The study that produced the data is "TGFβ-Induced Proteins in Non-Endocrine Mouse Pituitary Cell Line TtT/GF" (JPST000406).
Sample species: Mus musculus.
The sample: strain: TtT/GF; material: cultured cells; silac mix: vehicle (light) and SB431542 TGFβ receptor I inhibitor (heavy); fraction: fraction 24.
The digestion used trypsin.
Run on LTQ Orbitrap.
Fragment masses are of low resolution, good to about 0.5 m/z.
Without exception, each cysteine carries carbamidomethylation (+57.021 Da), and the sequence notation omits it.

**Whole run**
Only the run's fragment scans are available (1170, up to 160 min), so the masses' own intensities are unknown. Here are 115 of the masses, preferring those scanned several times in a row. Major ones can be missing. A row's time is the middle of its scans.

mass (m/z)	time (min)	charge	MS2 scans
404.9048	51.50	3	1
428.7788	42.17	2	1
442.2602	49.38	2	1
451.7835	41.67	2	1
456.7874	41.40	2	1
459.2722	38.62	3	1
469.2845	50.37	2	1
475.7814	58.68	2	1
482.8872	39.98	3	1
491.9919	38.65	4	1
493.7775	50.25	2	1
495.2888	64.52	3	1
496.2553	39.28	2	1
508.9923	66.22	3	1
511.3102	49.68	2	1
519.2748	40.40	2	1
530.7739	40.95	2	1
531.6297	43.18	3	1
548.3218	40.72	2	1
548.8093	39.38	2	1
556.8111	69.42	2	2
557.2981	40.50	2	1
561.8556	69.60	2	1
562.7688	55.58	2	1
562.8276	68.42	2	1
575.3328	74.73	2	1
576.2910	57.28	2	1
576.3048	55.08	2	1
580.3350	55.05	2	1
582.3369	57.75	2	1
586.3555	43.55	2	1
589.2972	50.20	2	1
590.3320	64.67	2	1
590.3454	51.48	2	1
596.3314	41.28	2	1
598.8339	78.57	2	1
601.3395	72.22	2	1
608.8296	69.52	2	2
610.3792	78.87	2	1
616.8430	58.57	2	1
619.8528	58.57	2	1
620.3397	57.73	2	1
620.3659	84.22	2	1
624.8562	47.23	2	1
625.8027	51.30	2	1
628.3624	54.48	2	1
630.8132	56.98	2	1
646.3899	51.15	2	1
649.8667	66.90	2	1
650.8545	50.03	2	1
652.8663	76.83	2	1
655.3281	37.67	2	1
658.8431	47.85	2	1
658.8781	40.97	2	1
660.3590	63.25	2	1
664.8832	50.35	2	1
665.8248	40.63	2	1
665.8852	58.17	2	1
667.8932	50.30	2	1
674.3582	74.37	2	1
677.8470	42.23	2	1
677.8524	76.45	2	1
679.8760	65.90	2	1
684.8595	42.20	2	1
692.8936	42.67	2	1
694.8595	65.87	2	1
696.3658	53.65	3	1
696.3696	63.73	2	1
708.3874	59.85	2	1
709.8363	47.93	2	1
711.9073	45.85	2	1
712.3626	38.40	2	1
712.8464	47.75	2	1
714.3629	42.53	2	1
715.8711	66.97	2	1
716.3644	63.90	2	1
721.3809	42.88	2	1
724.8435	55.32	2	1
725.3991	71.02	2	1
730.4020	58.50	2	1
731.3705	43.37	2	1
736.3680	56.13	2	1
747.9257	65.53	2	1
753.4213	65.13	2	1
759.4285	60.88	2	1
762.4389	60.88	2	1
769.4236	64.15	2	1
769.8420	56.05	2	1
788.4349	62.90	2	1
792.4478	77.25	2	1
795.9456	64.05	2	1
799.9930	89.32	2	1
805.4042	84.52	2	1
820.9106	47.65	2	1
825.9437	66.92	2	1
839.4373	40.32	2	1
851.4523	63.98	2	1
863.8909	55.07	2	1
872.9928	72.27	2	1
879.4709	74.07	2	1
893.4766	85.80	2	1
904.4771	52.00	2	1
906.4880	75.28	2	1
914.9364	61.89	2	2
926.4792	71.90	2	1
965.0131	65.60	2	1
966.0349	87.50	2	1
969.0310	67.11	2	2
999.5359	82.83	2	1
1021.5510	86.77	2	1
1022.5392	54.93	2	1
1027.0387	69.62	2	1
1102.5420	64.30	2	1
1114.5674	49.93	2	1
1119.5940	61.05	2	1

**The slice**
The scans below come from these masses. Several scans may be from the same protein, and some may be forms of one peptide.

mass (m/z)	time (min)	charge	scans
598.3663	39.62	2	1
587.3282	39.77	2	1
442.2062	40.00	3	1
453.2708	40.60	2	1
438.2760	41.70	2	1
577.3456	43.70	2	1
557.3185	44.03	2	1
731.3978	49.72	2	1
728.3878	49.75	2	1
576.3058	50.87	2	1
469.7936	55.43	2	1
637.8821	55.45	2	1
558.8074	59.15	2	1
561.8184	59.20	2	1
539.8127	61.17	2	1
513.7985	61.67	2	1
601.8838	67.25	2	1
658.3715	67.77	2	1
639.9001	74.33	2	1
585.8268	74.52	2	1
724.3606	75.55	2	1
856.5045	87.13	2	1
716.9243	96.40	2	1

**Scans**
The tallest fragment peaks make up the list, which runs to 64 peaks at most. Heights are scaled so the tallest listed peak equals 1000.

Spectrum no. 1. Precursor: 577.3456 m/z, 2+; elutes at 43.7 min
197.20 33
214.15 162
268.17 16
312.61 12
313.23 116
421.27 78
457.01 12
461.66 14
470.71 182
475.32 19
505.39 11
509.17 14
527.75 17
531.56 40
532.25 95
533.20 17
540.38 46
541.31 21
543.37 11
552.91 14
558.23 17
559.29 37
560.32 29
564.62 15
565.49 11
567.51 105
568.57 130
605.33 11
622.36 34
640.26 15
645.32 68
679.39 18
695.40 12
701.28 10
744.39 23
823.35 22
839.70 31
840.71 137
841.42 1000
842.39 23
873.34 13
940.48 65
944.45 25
Identified fragments: 532.25 y6, 645.32 y7 +I, 744.39 y8 +V, 841.42 y9 +P, 421.27 y9²⁺, 940.48 y10 +V, 470.71 y10²⁺, 214.15 b2 +VN, 313.23 b3 +V, 622.36 b6 +PVI, 679.39 b7 +G, 944.45 b10 +GHA, 823.35 y9-H2O, 568.57 precursor-H2O²⁺, 533.20 y6 isotope, 842.39 y9 isotope
Suggested sequence: VNVPVIGGHAGK(+6.02)
Confidence: 99%

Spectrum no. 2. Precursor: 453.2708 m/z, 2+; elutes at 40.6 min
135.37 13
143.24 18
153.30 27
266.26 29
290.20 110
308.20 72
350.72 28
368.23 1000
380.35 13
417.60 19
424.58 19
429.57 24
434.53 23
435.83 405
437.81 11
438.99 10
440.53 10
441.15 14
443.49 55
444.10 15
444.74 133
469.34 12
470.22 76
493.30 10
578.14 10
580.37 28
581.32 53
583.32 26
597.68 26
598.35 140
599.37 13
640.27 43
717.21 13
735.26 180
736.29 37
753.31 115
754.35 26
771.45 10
Identified fragments: 266.26 y2 +LK(+6.02), 470.22 y4 +GF, 598.35 y5 +Q, 368.23 y6²⁺ +H, 308.20 b3 +GIH, 640.27 b6 +QGF, 753.31 b7 +L, 580.37 y5-H2O, 581.32 y5-NH3, 290.20 b3-H2O, 735.26 y6 or b7-H2O, 599.37 y5 isotope, 754.35 b7 isotope
Suggested sequence: GIHQGFLK(+6.02)
Confidence: 99%

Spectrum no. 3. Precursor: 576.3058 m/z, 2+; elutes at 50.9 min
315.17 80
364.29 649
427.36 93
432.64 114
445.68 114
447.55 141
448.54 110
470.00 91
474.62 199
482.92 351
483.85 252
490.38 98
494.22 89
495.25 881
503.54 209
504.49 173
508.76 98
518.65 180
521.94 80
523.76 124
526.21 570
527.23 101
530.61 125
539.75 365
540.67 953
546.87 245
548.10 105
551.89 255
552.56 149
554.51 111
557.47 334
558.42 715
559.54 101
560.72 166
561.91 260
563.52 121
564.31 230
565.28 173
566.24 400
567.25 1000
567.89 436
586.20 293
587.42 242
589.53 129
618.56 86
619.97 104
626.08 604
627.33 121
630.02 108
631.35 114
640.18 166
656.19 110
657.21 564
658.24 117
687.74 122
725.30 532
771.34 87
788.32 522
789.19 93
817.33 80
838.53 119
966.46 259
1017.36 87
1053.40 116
Identified fragments: 364.29 y3 +PNK(+6.02), 495.25 y4 +M, 626.08 y5 +M, 725.30 y6 +V, 838.53 y7 +L, 966.46 y8 +Q, 526.21 b5, 657.21 b6 +M, 788.32 b7 +M, 567.25 precursor-H2O²⁺, 527.23 b5 isotope, 658.24 b6 isotope, 789.19 b7 isotope
Suggested sequence: GQQLVMMPNK(+6.02)
Confidence: 99%

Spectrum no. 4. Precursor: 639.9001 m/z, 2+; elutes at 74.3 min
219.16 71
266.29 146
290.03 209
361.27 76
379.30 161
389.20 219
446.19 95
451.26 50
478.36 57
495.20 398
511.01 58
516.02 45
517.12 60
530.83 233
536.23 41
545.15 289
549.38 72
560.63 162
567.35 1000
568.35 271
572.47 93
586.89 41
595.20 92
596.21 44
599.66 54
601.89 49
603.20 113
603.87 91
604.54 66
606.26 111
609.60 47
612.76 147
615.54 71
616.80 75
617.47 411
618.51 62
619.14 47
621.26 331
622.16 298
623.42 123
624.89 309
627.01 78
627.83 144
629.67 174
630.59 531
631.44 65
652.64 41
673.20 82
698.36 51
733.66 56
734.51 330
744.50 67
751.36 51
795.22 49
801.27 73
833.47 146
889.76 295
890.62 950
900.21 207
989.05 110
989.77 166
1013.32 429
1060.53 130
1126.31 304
Identified fragments: 266.29 y2 +LK(+6.02), 379.30 y3 +L, 478.36 y4 +V, 606.26 y5 +Q, 734.51 y6 +Q, 833.47 y7 +V, 890.62 y8 +G, 989.77 y9 +V, 495.20 y9²⁺, 1060.53 y10 +A, 530.83 y10²⁺, 604.54 y11²⁺ +F, 219.16 b2 +AF, 290.03 b3 +A, 389.20 b4 +V, 446.19 b5 +G, 545.15 b6 +V, 673.20 b7 +Q, 801.27 b8 +Q, 900.21 b9 +V, 1013.32 b10 +L, 630.59 precursor-H2O²⁺
Suggested sequence: AFAVGVQQVLLK(+6.02)
Confidence: 99%

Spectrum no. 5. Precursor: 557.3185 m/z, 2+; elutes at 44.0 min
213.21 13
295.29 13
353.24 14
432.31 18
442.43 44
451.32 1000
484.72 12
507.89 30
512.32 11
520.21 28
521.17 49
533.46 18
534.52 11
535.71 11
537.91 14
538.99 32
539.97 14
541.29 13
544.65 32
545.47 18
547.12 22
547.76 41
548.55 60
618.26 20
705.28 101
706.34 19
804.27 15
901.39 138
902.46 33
Identified fragments: 705.28 y5, 901.39 y7 +PV, 451.32 y7²⁺, 507.89 y8²⁺ +L, 442.43 y7-H2O²⁺, 548.55 precursor-H2O²⁺, 706.34 y5 isotope, 902.46 y7 isotope
Suggested sequence: VLPVSWHNR(+6.02)
Confidence: 99%

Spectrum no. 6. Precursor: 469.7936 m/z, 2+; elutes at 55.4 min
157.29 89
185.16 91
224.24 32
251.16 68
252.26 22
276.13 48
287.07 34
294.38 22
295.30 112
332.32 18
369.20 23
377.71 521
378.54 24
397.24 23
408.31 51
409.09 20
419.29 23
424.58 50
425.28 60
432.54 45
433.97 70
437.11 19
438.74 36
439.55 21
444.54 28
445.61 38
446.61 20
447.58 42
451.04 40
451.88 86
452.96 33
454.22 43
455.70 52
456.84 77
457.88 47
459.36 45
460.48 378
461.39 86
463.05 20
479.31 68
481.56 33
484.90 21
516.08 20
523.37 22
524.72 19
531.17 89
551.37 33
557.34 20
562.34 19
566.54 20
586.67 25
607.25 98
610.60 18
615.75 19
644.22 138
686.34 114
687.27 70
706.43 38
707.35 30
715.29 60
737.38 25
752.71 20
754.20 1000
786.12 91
Identified fragments: 224.24 y2 +AK(+6.02), 295.30 y3 +A, 408.31 y4 +I, 479.31 y5 +A, 607.25 y6 +Q, 754.20 y7 +F, 377.71 y7²⁺, 185.16 b2 +AI, 531.17 b5 +FQA, 644.22 b6 +I, 715.29 b7 +A, 786.12 b8 +A, 737.38 y7-NH3, 460.48 precursor-H2O²⁺
Suggested sequence: AIFQAIAAK(+6.02)
Confidence: 99%

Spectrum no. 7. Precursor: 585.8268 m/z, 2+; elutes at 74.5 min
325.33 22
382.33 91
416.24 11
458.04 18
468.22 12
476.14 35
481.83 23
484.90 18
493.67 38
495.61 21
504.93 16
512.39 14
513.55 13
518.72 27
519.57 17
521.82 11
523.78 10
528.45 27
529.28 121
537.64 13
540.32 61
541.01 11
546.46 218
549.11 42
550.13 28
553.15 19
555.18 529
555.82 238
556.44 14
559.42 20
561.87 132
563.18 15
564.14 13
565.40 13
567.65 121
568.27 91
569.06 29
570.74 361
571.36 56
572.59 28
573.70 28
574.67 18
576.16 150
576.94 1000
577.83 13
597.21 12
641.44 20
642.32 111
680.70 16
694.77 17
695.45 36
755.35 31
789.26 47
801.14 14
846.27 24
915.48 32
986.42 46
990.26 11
Identified fragments: 382.33 y4, 755.35 y7 +LLF, 915.48 y8 +C, 986.42 y9 +A, 493.67 y9²⁺, 789.26 b7, 846.27 b8 +G, 529.28 y5 or b5, 642.32 y6 or b6, 576.94 precursor-H2O²⁺
Suggested sequence: AIACLLFGGSR(+6.02)
Confidence: 99%

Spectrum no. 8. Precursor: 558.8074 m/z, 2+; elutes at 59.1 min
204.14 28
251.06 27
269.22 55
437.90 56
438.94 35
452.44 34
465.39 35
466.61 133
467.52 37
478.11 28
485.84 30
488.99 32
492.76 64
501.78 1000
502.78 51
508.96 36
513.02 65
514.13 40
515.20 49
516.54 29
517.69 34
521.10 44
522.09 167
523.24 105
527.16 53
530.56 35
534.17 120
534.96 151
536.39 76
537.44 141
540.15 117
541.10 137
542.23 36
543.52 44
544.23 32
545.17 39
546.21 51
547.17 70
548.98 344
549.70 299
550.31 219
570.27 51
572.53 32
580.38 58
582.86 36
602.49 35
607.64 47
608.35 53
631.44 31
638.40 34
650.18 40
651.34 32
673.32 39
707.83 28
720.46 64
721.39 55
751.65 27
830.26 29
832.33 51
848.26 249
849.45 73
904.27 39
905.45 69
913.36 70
Identified fragments: 204.14 y2 +GK, 537.44 y5 +SFV, 848.26 y8 +PTL, 905.45 y9 +G, 501.78 y10²⁺ +P, 269.22 b4, 580.38 b7 +PTL, 913.36 b10 +SFV, 251.06 b4-H2O, 549.70 precursor-H2O²⁺, 849.45 y8 isotope
Suggested sequence: GGPGPTLSFVGK
Confidence: 99%

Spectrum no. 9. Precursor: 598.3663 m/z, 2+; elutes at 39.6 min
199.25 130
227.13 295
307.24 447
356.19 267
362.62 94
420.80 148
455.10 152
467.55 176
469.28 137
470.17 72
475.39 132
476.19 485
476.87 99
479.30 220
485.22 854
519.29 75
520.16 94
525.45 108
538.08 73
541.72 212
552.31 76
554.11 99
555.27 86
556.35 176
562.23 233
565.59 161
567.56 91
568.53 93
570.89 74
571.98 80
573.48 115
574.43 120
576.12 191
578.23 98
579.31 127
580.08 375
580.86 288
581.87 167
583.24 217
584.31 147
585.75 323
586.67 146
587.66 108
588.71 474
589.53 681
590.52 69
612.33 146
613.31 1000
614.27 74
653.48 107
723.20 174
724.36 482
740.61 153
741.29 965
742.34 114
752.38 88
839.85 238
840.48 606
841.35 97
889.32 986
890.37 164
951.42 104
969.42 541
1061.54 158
Identified fragments: 307.24 y3 +PGK(+6.02), 469.28 y4 +R(+6.02), 556.35 y5 +S, 613.31 y6 +G, 741.29 y7 +Q, 840.48 y8 +V, 420.80 y8²⁺, 969.42 y9 +E, 485.22 y9²⁺, 227.13 b2 +LL, 356.19 b3 +E, 455.10 b4 +V, 583.24 b5 +Q, 889.32 b8 +GSR(+6.02), 538.08 y5-H2O, 199.25 a2, 589.53 precursor-H2O²⁺, 614.27 y6 isotope, 742.34 y7 isotope, 841.35 y8 isotope, 890.37 b8 isotope
Suggested sequence: LLEVQGSR(+6.02)PGK(+6.02)
Confidence: 99%

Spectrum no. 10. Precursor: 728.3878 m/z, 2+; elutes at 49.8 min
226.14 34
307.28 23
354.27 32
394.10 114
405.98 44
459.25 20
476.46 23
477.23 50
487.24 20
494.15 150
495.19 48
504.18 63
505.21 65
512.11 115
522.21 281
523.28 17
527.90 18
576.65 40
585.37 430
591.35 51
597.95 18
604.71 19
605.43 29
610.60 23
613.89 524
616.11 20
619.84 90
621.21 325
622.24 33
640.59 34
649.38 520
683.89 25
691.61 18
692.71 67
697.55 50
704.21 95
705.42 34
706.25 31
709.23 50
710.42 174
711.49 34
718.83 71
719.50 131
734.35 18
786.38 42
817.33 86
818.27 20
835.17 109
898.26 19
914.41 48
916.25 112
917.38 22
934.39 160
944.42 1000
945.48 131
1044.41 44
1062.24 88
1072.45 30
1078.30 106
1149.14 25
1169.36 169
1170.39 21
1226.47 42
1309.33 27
Identified fragments: 394.10 y3 +SCK, 522.21 y4 +Q, 621.21 y5 +V, 734.35 y6 +L, 944.42 y8 +PL, 1072.45 y9 +Q, 1169.36 y10 +P, 585.37 y10²⁺, 1226.47 y11 +G, 613.89 y11²⁺, 649.38 y12²⁺ +A, 692.71 y13²⁺ +S, 512.11 b6, 934.39 b10, 504.18 y4-H2O, 494.15 b6-H2O, 704.21 b8-H2O, 817.33 b9-H2O, 916.25 b10-H2O, 1044.41 b11-H2O, 719.50 precursor-H2O²⁺, 523.28 y4 isotope, 622.24 y5 isotope, 945.48 y8 isotope, 1170.39 y10 isotope
Suggested sequence: ASAGPQPLLVQSCK
Confidence: 99%

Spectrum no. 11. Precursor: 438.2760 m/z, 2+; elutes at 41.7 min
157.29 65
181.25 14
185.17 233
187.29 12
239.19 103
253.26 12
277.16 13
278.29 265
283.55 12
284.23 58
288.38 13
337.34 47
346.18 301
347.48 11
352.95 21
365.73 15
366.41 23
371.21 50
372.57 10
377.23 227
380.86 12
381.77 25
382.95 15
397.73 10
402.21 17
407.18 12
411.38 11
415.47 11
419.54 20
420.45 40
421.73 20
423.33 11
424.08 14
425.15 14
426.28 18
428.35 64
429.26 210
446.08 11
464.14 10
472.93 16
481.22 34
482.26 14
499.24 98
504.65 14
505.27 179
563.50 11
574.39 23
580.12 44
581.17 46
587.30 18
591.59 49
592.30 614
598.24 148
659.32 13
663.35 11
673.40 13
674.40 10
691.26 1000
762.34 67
Identified fragments: 278.29 y2 +PR(+6.02), 377.23 y3 +V, 505.27 y4 +Q, 592.30 y5 +S, 691.26 y6 +V, 346.18 y6²⁺, 762.34 y7 +A, 381.77 y7²⁺, 185.17 b2 +LA, 284.23 b3 +V, 371.21 b4 +S, 499.24 b5 +Q, 598.24 b6 +V, 574.39 y5-H2O, 481.22 b5-H2O, 581.17 b6-NH3, 157.29 a2, 429.26 precursor-H2O²⁺
Suggested sequence: LAVSQVPR(+6.02)
Confidence: 99%

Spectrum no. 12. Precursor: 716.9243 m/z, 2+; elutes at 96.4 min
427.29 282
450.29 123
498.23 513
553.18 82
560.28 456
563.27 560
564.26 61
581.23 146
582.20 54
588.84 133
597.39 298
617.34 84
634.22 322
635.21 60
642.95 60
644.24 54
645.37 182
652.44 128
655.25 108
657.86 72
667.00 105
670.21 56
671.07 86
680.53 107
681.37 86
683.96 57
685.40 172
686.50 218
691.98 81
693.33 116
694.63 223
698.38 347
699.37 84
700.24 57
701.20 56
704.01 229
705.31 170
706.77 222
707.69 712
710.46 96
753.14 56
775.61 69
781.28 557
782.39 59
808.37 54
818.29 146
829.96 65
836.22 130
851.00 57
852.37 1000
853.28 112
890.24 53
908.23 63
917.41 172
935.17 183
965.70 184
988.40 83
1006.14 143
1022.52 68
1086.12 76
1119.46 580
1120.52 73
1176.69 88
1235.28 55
Identified fragments: 427.29 y3 +FVR(+6.02), 498.23 y4 +A, 597.39 y5 +V, 710.46 y6 +L, 781.28 y7 +A, 852.37 y8 +A, 965.70 y9 +L, 1022.52 y10 +G, 1119.46 y11 +P, 560.28 y11²⁺, 1176.69 y12 +G, 588.84 y12²⁺, 617.34 y13²⁺ +G, 581.23 b8, 836.22 b11 +AAL, 693.33 y6-NH3, 450.29 b7-H2O, 563.27 b8-H2O, 634.22 b9-H2O, 705.31 b10-H2O, 818.29 b11-H2O, 917.41 b12-H2O, 988.40 b13-H2O, 808.37 a11, 707.69 precursor-H2O²⁺, 564.26 b8-H2O isotope, 582.20 b8 isotope, 635.21 b9-H2O isotope, 782.39 y7 isotope, 853.28 y8 isotope, 1120.52 y11 isotope
Suggested sequence: AGAGGPGLAALVAFVR(+6.02)
Confidence: 99%

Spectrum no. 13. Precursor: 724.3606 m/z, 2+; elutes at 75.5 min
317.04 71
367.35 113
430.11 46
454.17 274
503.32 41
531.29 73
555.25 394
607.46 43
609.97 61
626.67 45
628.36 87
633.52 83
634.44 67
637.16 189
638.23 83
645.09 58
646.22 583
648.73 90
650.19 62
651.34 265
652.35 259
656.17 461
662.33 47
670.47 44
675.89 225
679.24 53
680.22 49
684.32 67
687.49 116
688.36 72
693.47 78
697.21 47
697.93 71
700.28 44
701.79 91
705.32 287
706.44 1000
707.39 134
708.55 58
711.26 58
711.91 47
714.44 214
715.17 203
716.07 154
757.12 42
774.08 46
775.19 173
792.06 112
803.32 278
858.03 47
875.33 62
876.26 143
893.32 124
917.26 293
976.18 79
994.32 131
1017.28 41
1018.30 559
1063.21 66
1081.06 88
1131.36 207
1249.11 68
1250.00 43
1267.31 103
Identified fragments: 454.17 y3 +SWR(+6.02), 555.25 y4 +T, 656.17 y5 +T, 803.32 y6 +F, 917.26 y7 +N, 1018.30 y8 +T, 1131.36 y9 +I, 646.22 y10²⁺ +C, 317.04 b3 +GVC, 430.11 b4 +I, 531.29 b5 +T, 645.09 b6 +N, 792.06 b7 +F, 893.32 b8 +T, 994.32 b9 +T, 1267.31 b11 +SW, 774.08 b7-H2O, 775.19 b7-NH3, 875.33 b8-H2O, 876.26 b8-NH3, 976.18 b9-H2O, 1063.21 b10-H2O, 715.17 precursor-H2O²⁺
Suggested sequence: GVCITNFTTSWR(+6.02)
Confidence: 99%

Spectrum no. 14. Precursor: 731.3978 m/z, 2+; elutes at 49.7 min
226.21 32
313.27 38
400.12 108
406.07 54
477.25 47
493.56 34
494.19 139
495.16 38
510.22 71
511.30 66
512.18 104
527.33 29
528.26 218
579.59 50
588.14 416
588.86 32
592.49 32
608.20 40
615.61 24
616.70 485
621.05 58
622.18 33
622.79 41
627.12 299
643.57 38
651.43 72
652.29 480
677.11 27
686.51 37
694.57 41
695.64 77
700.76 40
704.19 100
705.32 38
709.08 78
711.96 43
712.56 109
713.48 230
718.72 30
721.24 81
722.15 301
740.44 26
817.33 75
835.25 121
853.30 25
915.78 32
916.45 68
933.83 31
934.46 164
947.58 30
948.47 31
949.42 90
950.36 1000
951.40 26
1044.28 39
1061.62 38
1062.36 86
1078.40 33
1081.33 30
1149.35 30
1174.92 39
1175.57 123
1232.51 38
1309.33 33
Relative to scan 10, the neutral mass is about 6.02 Da heavier. The peaks in common include that scan's b6 and b10. Moved by the same mass: scan 10's y3 to 400.12, y4 to 528.26, y5 to 627.12, y6 to 740.44, y8 to 950.36.
Identified fragments: 400.12 y3 +SCK(+6.02), 528.26 y4 +Q, 627.12 y5 +V, 740.44 y6 +L, 853.30 y7 +L, 950.36 y8 +P, 1078.40 y9 +Q, 1175.57 y10 +P, 588.14 y10²⁺, 1232.51 y11 +G, 616.70 y11²⁺, 652.29 y12²⁺ +A, 512.18 b6, 835.25 b9 +PLL, 934.46 b10 +V, 1062.36 b11 +Q, 1149.35 b12 +S, 510.22 y4-H2O, 494.19 b6-H2O, 704.19 b8-H2O, 817.33 b9-H2O, 916.45 b10-H2O, 951.40 y8 isotope
Suggested sequence: ASAGPQPLLVQSCK(+6.02)
Confidence: 99%

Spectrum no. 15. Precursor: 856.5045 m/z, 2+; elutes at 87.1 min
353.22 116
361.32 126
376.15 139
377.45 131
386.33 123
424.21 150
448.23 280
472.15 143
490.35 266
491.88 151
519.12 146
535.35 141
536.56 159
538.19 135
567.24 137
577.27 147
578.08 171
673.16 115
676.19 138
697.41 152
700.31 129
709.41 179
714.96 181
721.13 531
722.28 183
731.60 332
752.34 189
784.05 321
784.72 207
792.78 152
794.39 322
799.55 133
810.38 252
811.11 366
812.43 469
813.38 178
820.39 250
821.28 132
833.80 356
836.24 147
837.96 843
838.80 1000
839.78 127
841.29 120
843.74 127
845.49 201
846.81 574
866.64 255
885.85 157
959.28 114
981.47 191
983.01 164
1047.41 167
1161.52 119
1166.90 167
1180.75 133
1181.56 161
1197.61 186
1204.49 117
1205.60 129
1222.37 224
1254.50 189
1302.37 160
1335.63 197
Identified fragments: 490.35 y4, 731.60 y7 +AAV, 1197.61 y12, 1254.50 y13 +G, 721.13 y14²⁺ +W, 981.47 b10, 1222.37 b13 +AAV, 1335.63 b14 +L, 472.15 y4-H2O, 1204.49 b13-H2O, 1205.60 b13-NH3
Suggested sequence: SLAWGPGLQAAAVLPVR(+6.02)
Confidence: 30%

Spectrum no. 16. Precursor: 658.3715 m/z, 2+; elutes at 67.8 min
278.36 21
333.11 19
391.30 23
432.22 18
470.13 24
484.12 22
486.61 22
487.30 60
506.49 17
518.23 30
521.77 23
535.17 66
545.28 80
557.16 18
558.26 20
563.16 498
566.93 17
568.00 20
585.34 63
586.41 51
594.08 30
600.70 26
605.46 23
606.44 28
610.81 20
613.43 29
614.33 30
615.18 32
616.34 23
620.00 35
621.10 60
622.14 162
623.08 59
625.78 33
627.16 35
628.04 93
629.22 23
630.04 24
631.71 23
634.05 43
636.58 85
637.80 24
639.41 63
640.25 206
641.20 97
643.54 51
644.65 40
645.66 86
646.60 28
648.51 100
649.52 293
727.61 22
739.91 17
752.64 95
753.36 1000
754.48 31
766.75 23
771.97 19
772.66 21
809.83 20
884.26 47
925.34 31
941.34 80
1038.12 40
Identified fragments: 391.30 y3 +LPR(+6.02), 753.36 y7, 884.26 y8 +M, 941.34 y9 +G, 563.16 b6, 925.34 b10, 545.28 b6-H2O, 649.52 precursor-H2O²⁺, 754.48 y7 isotope
Suggested sequence: AGFVGMPPPALPR(+6.02)
Confidence: 98%

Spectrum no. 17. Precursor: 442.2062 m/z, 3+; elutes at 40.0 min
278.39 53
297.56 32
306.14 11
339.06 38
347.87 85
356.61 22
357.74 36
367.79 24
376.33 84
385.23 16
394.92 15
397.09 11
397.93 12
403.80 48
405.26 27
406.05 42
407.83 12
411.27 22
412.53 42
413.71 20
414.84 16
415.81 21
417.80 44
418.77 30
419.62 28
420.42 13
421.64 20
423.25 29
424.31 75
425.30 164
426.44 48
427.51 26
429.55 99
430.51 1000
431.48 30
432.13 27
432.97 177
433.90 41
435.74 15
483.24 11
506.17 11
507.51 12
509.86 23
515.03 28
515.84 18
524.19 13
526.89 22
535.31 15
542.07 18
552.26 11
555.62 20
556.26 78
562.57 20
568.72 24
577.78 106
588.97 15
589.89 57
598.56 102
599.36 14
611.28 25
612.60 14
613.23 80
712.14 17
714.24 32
Identified fragments: 425.30 y3 +FPR(+6.02), 556.26 y4 +M, 613.23 y5 +G, 714.24 y6 +T, 357.74 y6²⁺, 598.56 y10²⁺, 611.28 b6, 347.87 b7-H2O²⁺, 376.33 b8-H2O²⁺, 426.44 y3 isotope
Suggested sequence: GACHGQTGMFPR(+6.02)
Confidence: 99%

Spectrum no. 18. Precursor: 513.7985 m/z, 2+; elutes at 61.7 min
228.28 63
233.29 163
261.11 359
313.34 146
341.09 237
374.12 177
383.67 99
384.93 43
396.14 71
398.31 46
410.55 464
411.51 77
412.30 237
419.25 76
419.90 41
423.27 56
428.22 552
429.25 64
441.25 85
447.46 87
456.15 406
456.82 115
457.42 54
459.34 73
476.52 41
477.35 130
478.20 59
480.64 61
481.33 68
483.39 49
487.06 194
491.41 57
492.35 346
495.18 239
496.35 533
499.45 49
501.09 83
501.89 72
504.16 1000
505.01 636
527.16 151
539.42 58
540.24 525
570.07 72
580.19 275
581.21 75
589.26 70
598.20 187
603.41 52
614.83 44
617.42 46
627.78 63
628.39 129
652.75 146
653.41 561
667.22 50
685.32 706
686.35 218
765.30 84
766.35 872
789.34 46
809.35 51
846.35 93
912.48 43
Identified fragments: 341.09 y2 +CR(+6.02), 412.30 y3 +A, 540.24 y4 +Q, 653.41 y5 +I, 766.35 y6 +I, 383.67 y6²⁺, 261.11 b2 +LF, 374.12 b3 +I, 846.35 b7, 598.20 b5-NH3
Suggested sequence: LFIIQACR(+6.02)
Confidence: 50%
Also possible: IFIIQACR(+6.02) - 50%

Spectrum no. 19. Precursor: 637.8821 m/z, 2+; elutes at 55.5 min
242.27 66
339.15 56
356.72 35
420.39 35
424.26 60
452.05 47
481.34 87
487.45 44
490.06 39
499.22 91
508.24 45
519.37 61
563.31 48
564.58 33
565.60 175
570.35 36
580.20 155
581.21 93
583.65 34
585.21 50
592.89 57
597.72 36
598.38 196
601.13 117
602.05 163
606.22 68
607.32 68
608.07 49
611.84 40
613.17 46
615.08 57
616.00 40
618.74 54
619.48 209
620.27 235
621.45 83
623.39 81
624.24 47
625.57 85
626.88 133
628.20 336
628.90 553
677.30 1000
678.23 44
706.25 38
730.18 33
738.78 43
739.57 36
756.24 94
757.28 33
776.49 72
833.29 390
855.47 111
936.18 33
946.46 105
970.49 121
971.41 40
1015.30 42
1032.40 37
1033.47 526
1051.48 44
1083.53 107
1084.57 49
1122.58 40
Identified fragments: 339.15 y3 +ASR(+6.02), 481.34 y5 +AA, 580.20 y6 +V, 677.30 y7 +P, 833.29 y9 +GV, 946.46 y10 +L, 1033.47 y11 +S, 499.22 b5, 598.38 b6 +V, 563.31 y6-NH3, 424.26 b4-H2O, 628.90 precursor-H2O²⁺
Suggested sequence: LQSLGVPVAAASR(+6.02)
Confidence: 99%

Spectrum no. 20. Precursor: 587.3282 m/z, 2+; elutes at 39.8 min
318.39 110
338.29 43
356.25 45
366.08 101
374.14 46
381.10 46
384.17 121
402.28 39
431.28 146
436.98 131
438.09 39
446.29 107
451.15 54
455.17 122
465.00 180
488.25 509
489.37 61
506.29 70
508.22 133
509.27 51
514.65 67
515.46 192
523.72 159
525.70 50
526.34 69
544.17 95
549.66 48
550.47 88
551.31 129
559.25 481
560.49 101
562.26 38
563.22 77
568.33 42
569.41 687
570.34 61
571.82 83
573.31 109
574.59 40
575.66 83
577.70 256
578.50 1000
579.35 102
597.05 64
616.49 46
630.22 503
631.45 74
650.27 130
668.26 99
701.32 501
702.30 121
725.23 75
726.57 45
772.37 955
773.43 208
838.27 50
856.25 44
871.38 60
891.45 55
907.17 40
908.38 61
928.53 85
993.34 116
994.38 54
Identified fragments: 431.28 y3 +LHR(+6.02), 488.25 y4 +G, 559.25 y5 +A, 630.22 y6 +A, 701.32 y7 +A, 772.37 y8 +A, 871.38 y9 +V, 928.53 y10 +G, 465.00 y10²⁺, 515.46 y11²⁺ +T, 402.28 b5, 544.17 b7 +AA, 856.25 b11, 993.34 b12 +H, 384.17 b5-H2O, 455.17 b6-H2O, 668.26 b9-H2O, 725.23 b10-H2O, 838.27 b11-H2O, 374.14 a5, 578.50 precursor-H2O²⁺, 489.37 y4 isotope, 702.30 y7 isotope, 773.43 y8 isotope, 994.38 b12 isotope
Suggested sequence: GSTGVAAAAGLHR(+6.02)
Confidence: 99%

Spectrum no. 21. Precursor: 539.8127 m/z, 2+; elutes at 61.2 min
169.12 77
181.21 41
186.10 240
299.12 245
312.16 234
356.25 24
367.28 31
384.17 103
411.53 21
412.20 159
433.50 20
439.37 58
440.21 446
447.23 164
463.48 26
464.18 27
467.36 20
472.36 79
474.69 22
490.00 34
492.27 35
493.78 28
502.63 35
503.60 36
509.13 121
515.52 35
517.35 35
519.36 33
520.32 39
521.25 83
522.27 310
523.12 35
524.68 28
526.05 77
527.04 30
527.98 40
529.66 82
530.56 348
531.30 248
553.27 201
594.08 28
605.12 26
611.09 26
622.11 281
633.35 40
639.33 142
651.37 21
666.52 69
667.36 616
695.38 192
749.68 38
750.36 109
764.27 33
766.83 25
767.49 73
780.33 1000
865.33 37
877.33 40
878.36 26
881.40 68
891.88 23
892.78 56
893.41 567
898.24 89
Identified fragments: 181.21 y1 +R(+6.02), 312.16 y2 +M, 440.21 y3 +Q, 553.27 y4 +I, 667.36 y5 +N, 780.33 y6 +L, 893.41 y7 +I, 447.23 y7²⁺, 186.10 b2 +GQ, 299.12 b3 +I, 412.20 b4 +L, 639.33 b6 +NI, 767.49 b7 +Q, 169.12 b2-NH3, 509.13 b5-NH3, 750.36 b7-NH3, 881.40 b8-NH3, 384.17 a4, 530.56 precursor-H2O²⁺
Suggested sequence: GQILNIQMR(+6.02)
Confidence: 99%

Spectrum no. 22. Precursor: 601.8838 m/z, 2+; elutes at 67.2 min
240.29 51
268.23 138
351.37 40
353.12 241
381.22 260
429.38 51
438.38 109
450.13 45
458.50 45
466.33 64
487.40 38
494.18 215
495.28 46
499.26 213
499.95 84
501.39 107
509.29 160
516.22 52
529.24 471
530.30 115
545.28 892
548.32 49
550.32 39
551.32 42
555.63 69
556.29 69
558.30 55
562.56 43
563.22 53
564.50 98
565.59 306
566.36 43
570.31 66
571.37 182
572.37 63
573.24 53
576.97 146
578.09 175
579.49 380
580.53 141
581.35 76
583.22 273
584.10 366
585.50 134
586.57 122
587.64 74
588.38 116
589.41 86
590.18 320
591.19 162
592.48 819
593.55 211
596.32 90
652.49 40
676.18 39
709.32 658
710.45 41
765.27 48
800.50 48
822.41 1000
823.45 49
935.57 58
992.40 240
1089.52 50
Identified fragments: 438.38 y4, 509.29 y5 +A, 596.32 y6 +S, 709.32 y7 +I, 822.41 y8 +I, 935.57 y9 +I, 992.40 y10 +G, 1089.52 y11 +P, 545.28 y11²⁺, 268.23 b3 +IPG, 381.22 b4 +I, 494.18 b5 +I, 765.27 b8 +ISA, 353.12 a4, 466.33 a5, 592.48 precursor-H2O²⁺, 495.28 b5 isotope, 710.45 y7 isotope, 823.45 y8 isotope
Suggested sequence: IPGIIISASAVR(+6.02)
Confidence: 99%

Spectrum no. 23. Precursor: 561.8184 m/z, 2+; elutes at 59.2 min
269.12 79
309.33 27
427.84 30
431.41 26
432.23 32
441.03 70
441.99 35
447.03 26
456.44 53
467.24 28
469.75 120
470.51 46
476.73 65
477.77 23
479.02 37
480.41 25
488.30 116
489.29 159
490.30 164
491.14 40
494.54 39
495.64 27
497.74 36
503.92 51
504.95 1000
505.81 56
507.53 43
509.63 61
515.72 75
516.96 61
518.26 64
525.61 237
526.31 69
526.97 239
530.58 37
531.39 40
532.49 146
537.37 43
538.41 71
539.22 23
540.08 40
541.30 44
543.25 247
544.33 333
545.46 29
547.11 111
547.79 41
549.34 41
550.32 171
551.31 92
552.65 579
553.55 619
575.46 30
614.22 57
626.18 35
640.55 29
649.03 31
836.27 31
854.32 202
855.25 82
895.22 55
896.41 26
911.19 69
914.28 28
Against scan 8, the neutral mass is about 6.02 Da heavier. Shared peaks include that scan's b4. Shifted by that mass, divided by the ion's charge: scan 8's y5 to 543.25, y8 to 854.32, y10²⁺ to 504.95.
Identified fragments: 543.25 y5, 854.32 y8 +PTL, 504.95 y10²⁺ +PG, 269.12 b4, 467.24 b6 +PT, 552.65 precursor-H2O²⁺, 553.55 precursor-NH3²⁺, 855.25 y8 isotope
Suggested sequence: GGPGPTLSFVGK(+6.02)
Confidence: 99%

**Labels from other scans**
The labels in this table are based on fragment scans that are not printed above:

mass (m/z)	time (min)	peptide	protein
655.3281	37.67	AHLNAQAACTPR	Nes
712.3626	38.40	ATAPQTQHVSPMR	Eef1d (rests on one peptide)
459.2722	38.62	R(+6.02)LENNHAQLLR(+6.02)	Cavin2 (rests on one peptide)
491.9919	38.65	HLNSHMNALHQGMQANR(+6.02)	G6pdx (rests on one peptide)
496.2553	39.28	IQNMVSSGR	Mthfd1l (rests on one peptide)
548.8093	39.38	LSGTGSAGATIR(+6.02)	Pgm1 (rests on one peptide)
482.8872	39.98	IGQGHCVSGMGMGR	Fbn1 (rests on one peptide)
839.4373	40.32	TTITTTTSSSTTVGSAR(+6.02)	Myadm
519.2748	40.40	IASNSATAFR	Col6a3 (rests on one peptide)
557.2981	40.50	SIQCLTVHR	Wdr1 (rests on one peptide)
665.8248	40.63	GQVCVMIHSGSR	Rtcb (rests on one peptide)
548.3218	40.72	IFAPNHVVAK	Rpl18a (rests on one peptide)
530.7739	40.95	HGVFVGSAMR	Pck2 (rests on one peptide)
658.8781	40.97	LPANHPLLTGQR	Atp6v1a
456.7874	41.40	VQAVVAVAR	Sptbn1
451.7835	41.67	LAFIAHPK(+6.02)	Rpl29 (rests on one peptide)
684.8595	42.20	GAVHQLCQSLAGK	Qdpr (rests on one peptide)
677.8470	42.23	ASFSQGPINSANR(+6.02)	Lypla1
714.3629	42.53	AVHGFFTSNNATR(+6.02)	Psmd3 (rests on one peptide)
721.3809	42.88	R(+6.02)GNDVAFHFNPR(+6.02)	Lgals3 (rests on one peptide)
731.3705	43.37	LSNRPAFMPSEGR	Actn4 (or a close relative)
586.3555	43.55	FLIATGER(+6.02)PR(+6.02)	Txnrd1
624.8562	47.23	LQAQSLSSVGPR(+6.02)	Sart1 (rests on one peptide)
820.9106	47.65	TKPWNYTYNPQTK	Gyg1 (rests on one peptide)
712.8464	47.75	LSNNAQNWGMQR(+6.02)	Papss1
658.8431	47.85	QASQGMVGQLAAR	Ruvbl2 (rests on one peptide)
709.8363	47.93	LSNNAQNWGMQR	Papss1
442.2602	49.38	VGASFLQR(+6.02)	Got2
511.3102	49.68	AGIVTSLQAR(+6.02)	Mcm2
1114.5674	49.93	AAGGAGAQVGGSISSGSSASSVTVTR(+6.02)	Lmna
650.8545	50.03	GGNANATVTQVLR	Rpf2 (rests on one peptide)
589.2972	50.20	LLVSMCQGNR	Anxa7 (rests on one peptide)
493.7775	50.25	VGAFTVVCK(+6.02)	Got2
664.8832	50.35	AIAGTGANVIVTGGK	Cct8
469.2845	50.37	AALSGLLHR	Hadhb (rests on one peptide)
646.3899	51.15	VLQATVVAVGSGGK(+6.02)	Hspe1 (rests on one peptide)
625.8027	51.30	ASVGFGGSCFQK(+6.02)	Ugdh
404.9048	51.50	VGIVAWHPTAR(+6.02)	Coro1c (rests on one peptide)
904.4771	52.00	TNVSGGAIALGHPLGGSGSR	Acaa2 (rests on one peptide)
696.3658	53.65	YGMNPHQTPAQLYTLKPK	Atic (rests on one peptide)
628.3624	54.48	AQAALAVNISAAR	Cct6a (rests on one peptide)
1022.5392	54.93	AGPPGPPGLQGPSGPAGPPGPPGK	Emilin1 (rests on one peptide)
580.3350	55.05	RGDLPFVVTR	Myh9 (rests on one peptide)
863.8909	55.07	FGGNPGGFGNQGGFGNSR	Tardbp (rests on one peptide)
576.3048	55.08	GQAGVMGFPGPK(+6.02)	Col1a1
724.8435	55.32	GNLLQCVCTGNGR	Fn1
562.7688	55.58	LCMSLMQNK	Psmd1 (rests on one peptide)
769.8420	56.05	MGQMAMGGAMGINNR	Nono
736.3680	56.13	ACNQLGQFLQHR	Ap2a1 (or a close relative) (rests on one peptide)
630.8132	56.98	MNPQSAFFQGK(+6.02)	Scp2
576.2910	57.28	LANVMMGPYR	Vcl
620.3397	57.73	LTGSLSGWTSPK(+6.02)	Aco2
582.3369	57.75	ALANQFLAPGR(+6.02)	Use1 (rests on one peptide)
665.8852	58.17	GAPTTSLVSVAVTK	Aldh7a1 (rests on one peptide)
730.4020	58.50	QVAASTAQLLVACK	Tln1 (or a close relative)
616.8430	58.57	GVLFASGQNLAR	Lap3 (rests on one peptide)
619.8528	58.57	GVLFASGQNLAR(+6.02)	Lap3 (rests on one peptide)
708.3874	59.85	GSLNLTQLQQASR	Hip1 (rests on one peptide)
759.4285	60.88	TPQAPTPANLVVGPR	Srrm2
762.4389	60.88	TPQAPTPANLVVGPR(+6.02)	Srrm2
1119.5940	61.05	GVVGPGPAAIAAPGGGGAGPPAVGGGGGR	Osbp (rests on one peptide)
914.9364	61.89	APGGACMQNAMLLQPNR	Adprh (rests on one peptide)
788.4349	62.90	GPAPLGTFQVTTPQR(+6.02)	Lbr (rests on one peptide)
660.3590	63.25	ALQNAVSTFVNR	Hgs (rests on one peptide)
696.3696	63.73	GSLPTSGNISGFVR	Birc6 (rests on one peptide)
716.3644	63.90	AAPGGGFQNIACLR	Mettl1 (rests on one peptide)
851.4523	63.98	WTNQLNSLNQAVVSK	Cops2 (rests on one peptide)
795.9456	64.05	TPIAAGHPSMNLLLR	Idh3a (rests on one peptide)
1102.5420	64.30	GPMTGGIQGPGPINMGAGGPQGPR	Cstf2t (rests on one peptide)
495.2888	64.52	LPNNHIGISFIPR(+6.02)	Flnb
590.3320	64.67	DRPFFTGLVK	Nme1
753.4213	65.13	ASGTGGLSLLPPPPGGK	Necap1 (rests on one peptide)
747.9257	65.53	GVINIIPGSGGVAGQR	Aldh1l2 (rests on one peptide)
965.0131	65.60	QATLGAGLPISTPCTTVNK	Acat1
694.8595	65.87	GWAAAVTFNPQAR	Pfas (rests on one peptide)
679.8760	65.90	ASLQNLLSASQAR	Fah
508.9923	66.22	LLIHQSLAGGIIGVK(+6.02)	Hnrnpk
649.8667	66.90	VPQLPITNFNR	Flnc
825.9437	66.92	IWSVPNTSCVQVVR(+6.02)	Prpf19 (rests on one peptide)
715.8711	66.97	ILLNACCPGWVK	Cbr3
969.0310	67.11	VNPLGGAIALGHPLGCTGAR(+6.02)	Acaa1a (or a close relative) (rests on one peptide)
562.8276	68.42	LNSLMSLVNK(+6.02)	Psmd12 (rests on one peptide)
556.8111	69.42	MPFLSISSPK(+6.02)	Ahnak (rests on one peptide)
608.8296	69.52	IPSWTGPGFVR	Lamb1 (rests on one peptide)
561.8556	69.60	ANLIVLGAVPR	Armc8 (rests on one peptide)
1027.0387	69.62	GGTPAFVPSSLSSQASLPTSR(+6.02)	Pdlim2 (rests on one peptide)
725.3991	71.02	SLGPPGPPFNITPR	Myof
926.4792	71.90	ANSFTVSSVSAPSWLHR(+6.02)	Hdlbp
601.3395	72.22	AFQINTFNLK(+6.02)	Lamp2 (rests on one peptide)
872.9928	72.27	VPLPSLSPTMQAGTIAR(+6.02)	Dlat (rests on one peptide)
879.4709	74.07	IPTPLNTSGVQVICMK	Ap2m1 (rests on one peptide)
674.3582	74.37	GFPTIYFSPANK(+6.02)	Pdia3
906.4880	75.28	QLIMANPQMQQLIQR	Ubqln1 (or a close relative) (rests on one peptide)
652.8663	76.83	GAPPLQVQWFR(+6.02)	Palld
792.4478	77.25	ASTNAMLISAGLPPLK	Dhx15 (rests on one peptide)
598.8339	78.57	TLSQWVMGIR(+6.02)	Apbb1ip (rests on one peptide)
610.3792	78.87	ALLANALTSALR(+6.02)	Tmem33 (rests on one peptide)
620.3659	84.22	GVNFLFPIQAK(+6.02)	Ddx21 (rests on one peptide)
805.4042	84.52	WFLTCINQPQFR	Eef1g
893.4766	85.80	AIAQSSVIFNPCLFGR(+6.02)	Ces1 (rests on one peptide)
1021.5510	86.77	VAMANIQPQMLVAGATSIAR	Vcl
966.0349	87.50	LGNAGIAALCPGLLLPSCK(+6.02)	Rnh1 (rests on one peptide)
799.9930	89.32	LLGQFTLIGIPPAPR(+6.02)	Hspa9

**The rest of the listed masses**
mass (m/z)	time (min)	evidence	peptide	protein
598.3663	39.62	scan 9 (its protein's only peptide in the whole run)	LLEVQGSR(+6.02)PGK(+6.02)	Ppp1ca (rests on one peptide)
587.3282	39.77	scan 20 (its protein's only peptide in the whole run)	GSTGVAAAAGLHR(+6.02)	Naglu (rests on one peptide)
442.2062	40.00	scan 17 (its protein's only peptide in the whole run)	GACHGQTGMFPR(+6.02)	Grb2 (rests on one peptide)
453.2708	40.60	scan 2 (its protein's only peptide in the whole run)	GIHQGFLK(+6.02)	Serpinb9b (rests on one peptide)
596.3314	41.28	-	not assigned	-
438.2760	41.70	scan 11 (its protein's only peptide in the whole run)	LAVSQVPR(+6.02)	Tkt (rests on one peptide)
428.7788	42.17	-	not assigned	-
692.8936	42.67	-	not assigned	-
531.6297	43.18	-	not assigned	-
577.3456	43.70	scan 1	VNVPVIGGHAGK(+6.02)	Mdh2
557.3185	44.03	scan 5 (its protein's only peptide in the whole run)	VLPVSWHNR(+6.02)	Mfge8 (rests on one peptide)
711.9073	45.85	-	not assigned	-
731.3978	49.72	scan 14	ASAGPQPLLVQSCK(+6.02)	Tln1
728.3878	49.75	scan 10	ASAGPQPLLVQSCK	Tln1
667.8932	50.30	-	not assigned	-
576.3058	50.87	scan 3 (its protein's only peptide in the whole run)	GQQLVMMPNK(+6.02)	Gspt2 (or a close relative) (rests on one peptide)
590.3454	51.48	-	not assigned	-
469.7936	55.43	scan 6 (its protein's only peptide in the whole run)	AIFQAIAAK(+6.02)	Pgd (rests on one peptide)
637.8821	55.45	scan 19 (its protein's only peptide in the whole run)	LQSLGVPVAAASR(+6.02)	Mdp1 (rests on one peptide)
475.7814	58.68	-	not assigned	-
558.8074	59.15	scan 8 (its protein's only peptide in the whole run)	GGPGPTLSFVGK	Trir (rests on one peptide)
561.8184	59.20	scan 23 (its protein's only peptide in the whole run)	GGPGPTLSFVGK(+6.02)	Trir (rests on one peptide)
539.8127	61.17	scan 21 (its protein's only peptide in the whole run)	GQILNIQMR(+6.02)	Ssb (rests on one peptide)
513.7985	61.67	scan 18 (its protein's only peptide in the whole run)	LFIIQACR(+6.02) (I or L uncertain)	Casp3 (or a close relative) (rests on one peptide)
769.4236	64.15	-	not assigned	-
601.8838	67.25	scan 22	IPGIIISASAVR(+6.02)	Mcm5
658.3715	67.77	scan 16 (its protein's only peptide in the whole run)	AGFVGMPPPALPR(+6.02)	Arhgef2 (rests on one peptide)
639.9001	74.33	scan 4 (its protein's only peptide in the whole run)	AFAVGVQQVLLK(+6.02)	Ipo7 (rests on one peptide)
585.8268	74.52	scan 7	AIACLLFGGSR(+6.02)	Mcm5
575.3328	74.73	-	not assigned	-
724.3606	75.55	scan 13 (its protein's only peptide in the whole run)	GVCITNFTTSWR(+6.02)	Ehbp1l1 (rests on one peptide)
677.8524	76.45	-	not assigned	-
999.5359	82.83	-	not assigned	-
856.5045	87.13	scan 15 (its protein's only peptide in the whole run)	SLAWGPGLQAAAVLPVR(+6.02) (only a guess)	Poglut3, if the peptide is right (rests on one peptide)
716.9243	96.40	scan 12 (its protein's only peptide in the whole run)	AGAGGPGLAALVAFVR(+6.02)	Mri1 (rests on one peptide)

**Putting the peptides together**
- Scans 7 and 22: 2 peptides of DNA replication licensing factor MCM5 (Mcm5, P49718). These scans cover residues 151-162 and 352-362 of its 734 residues.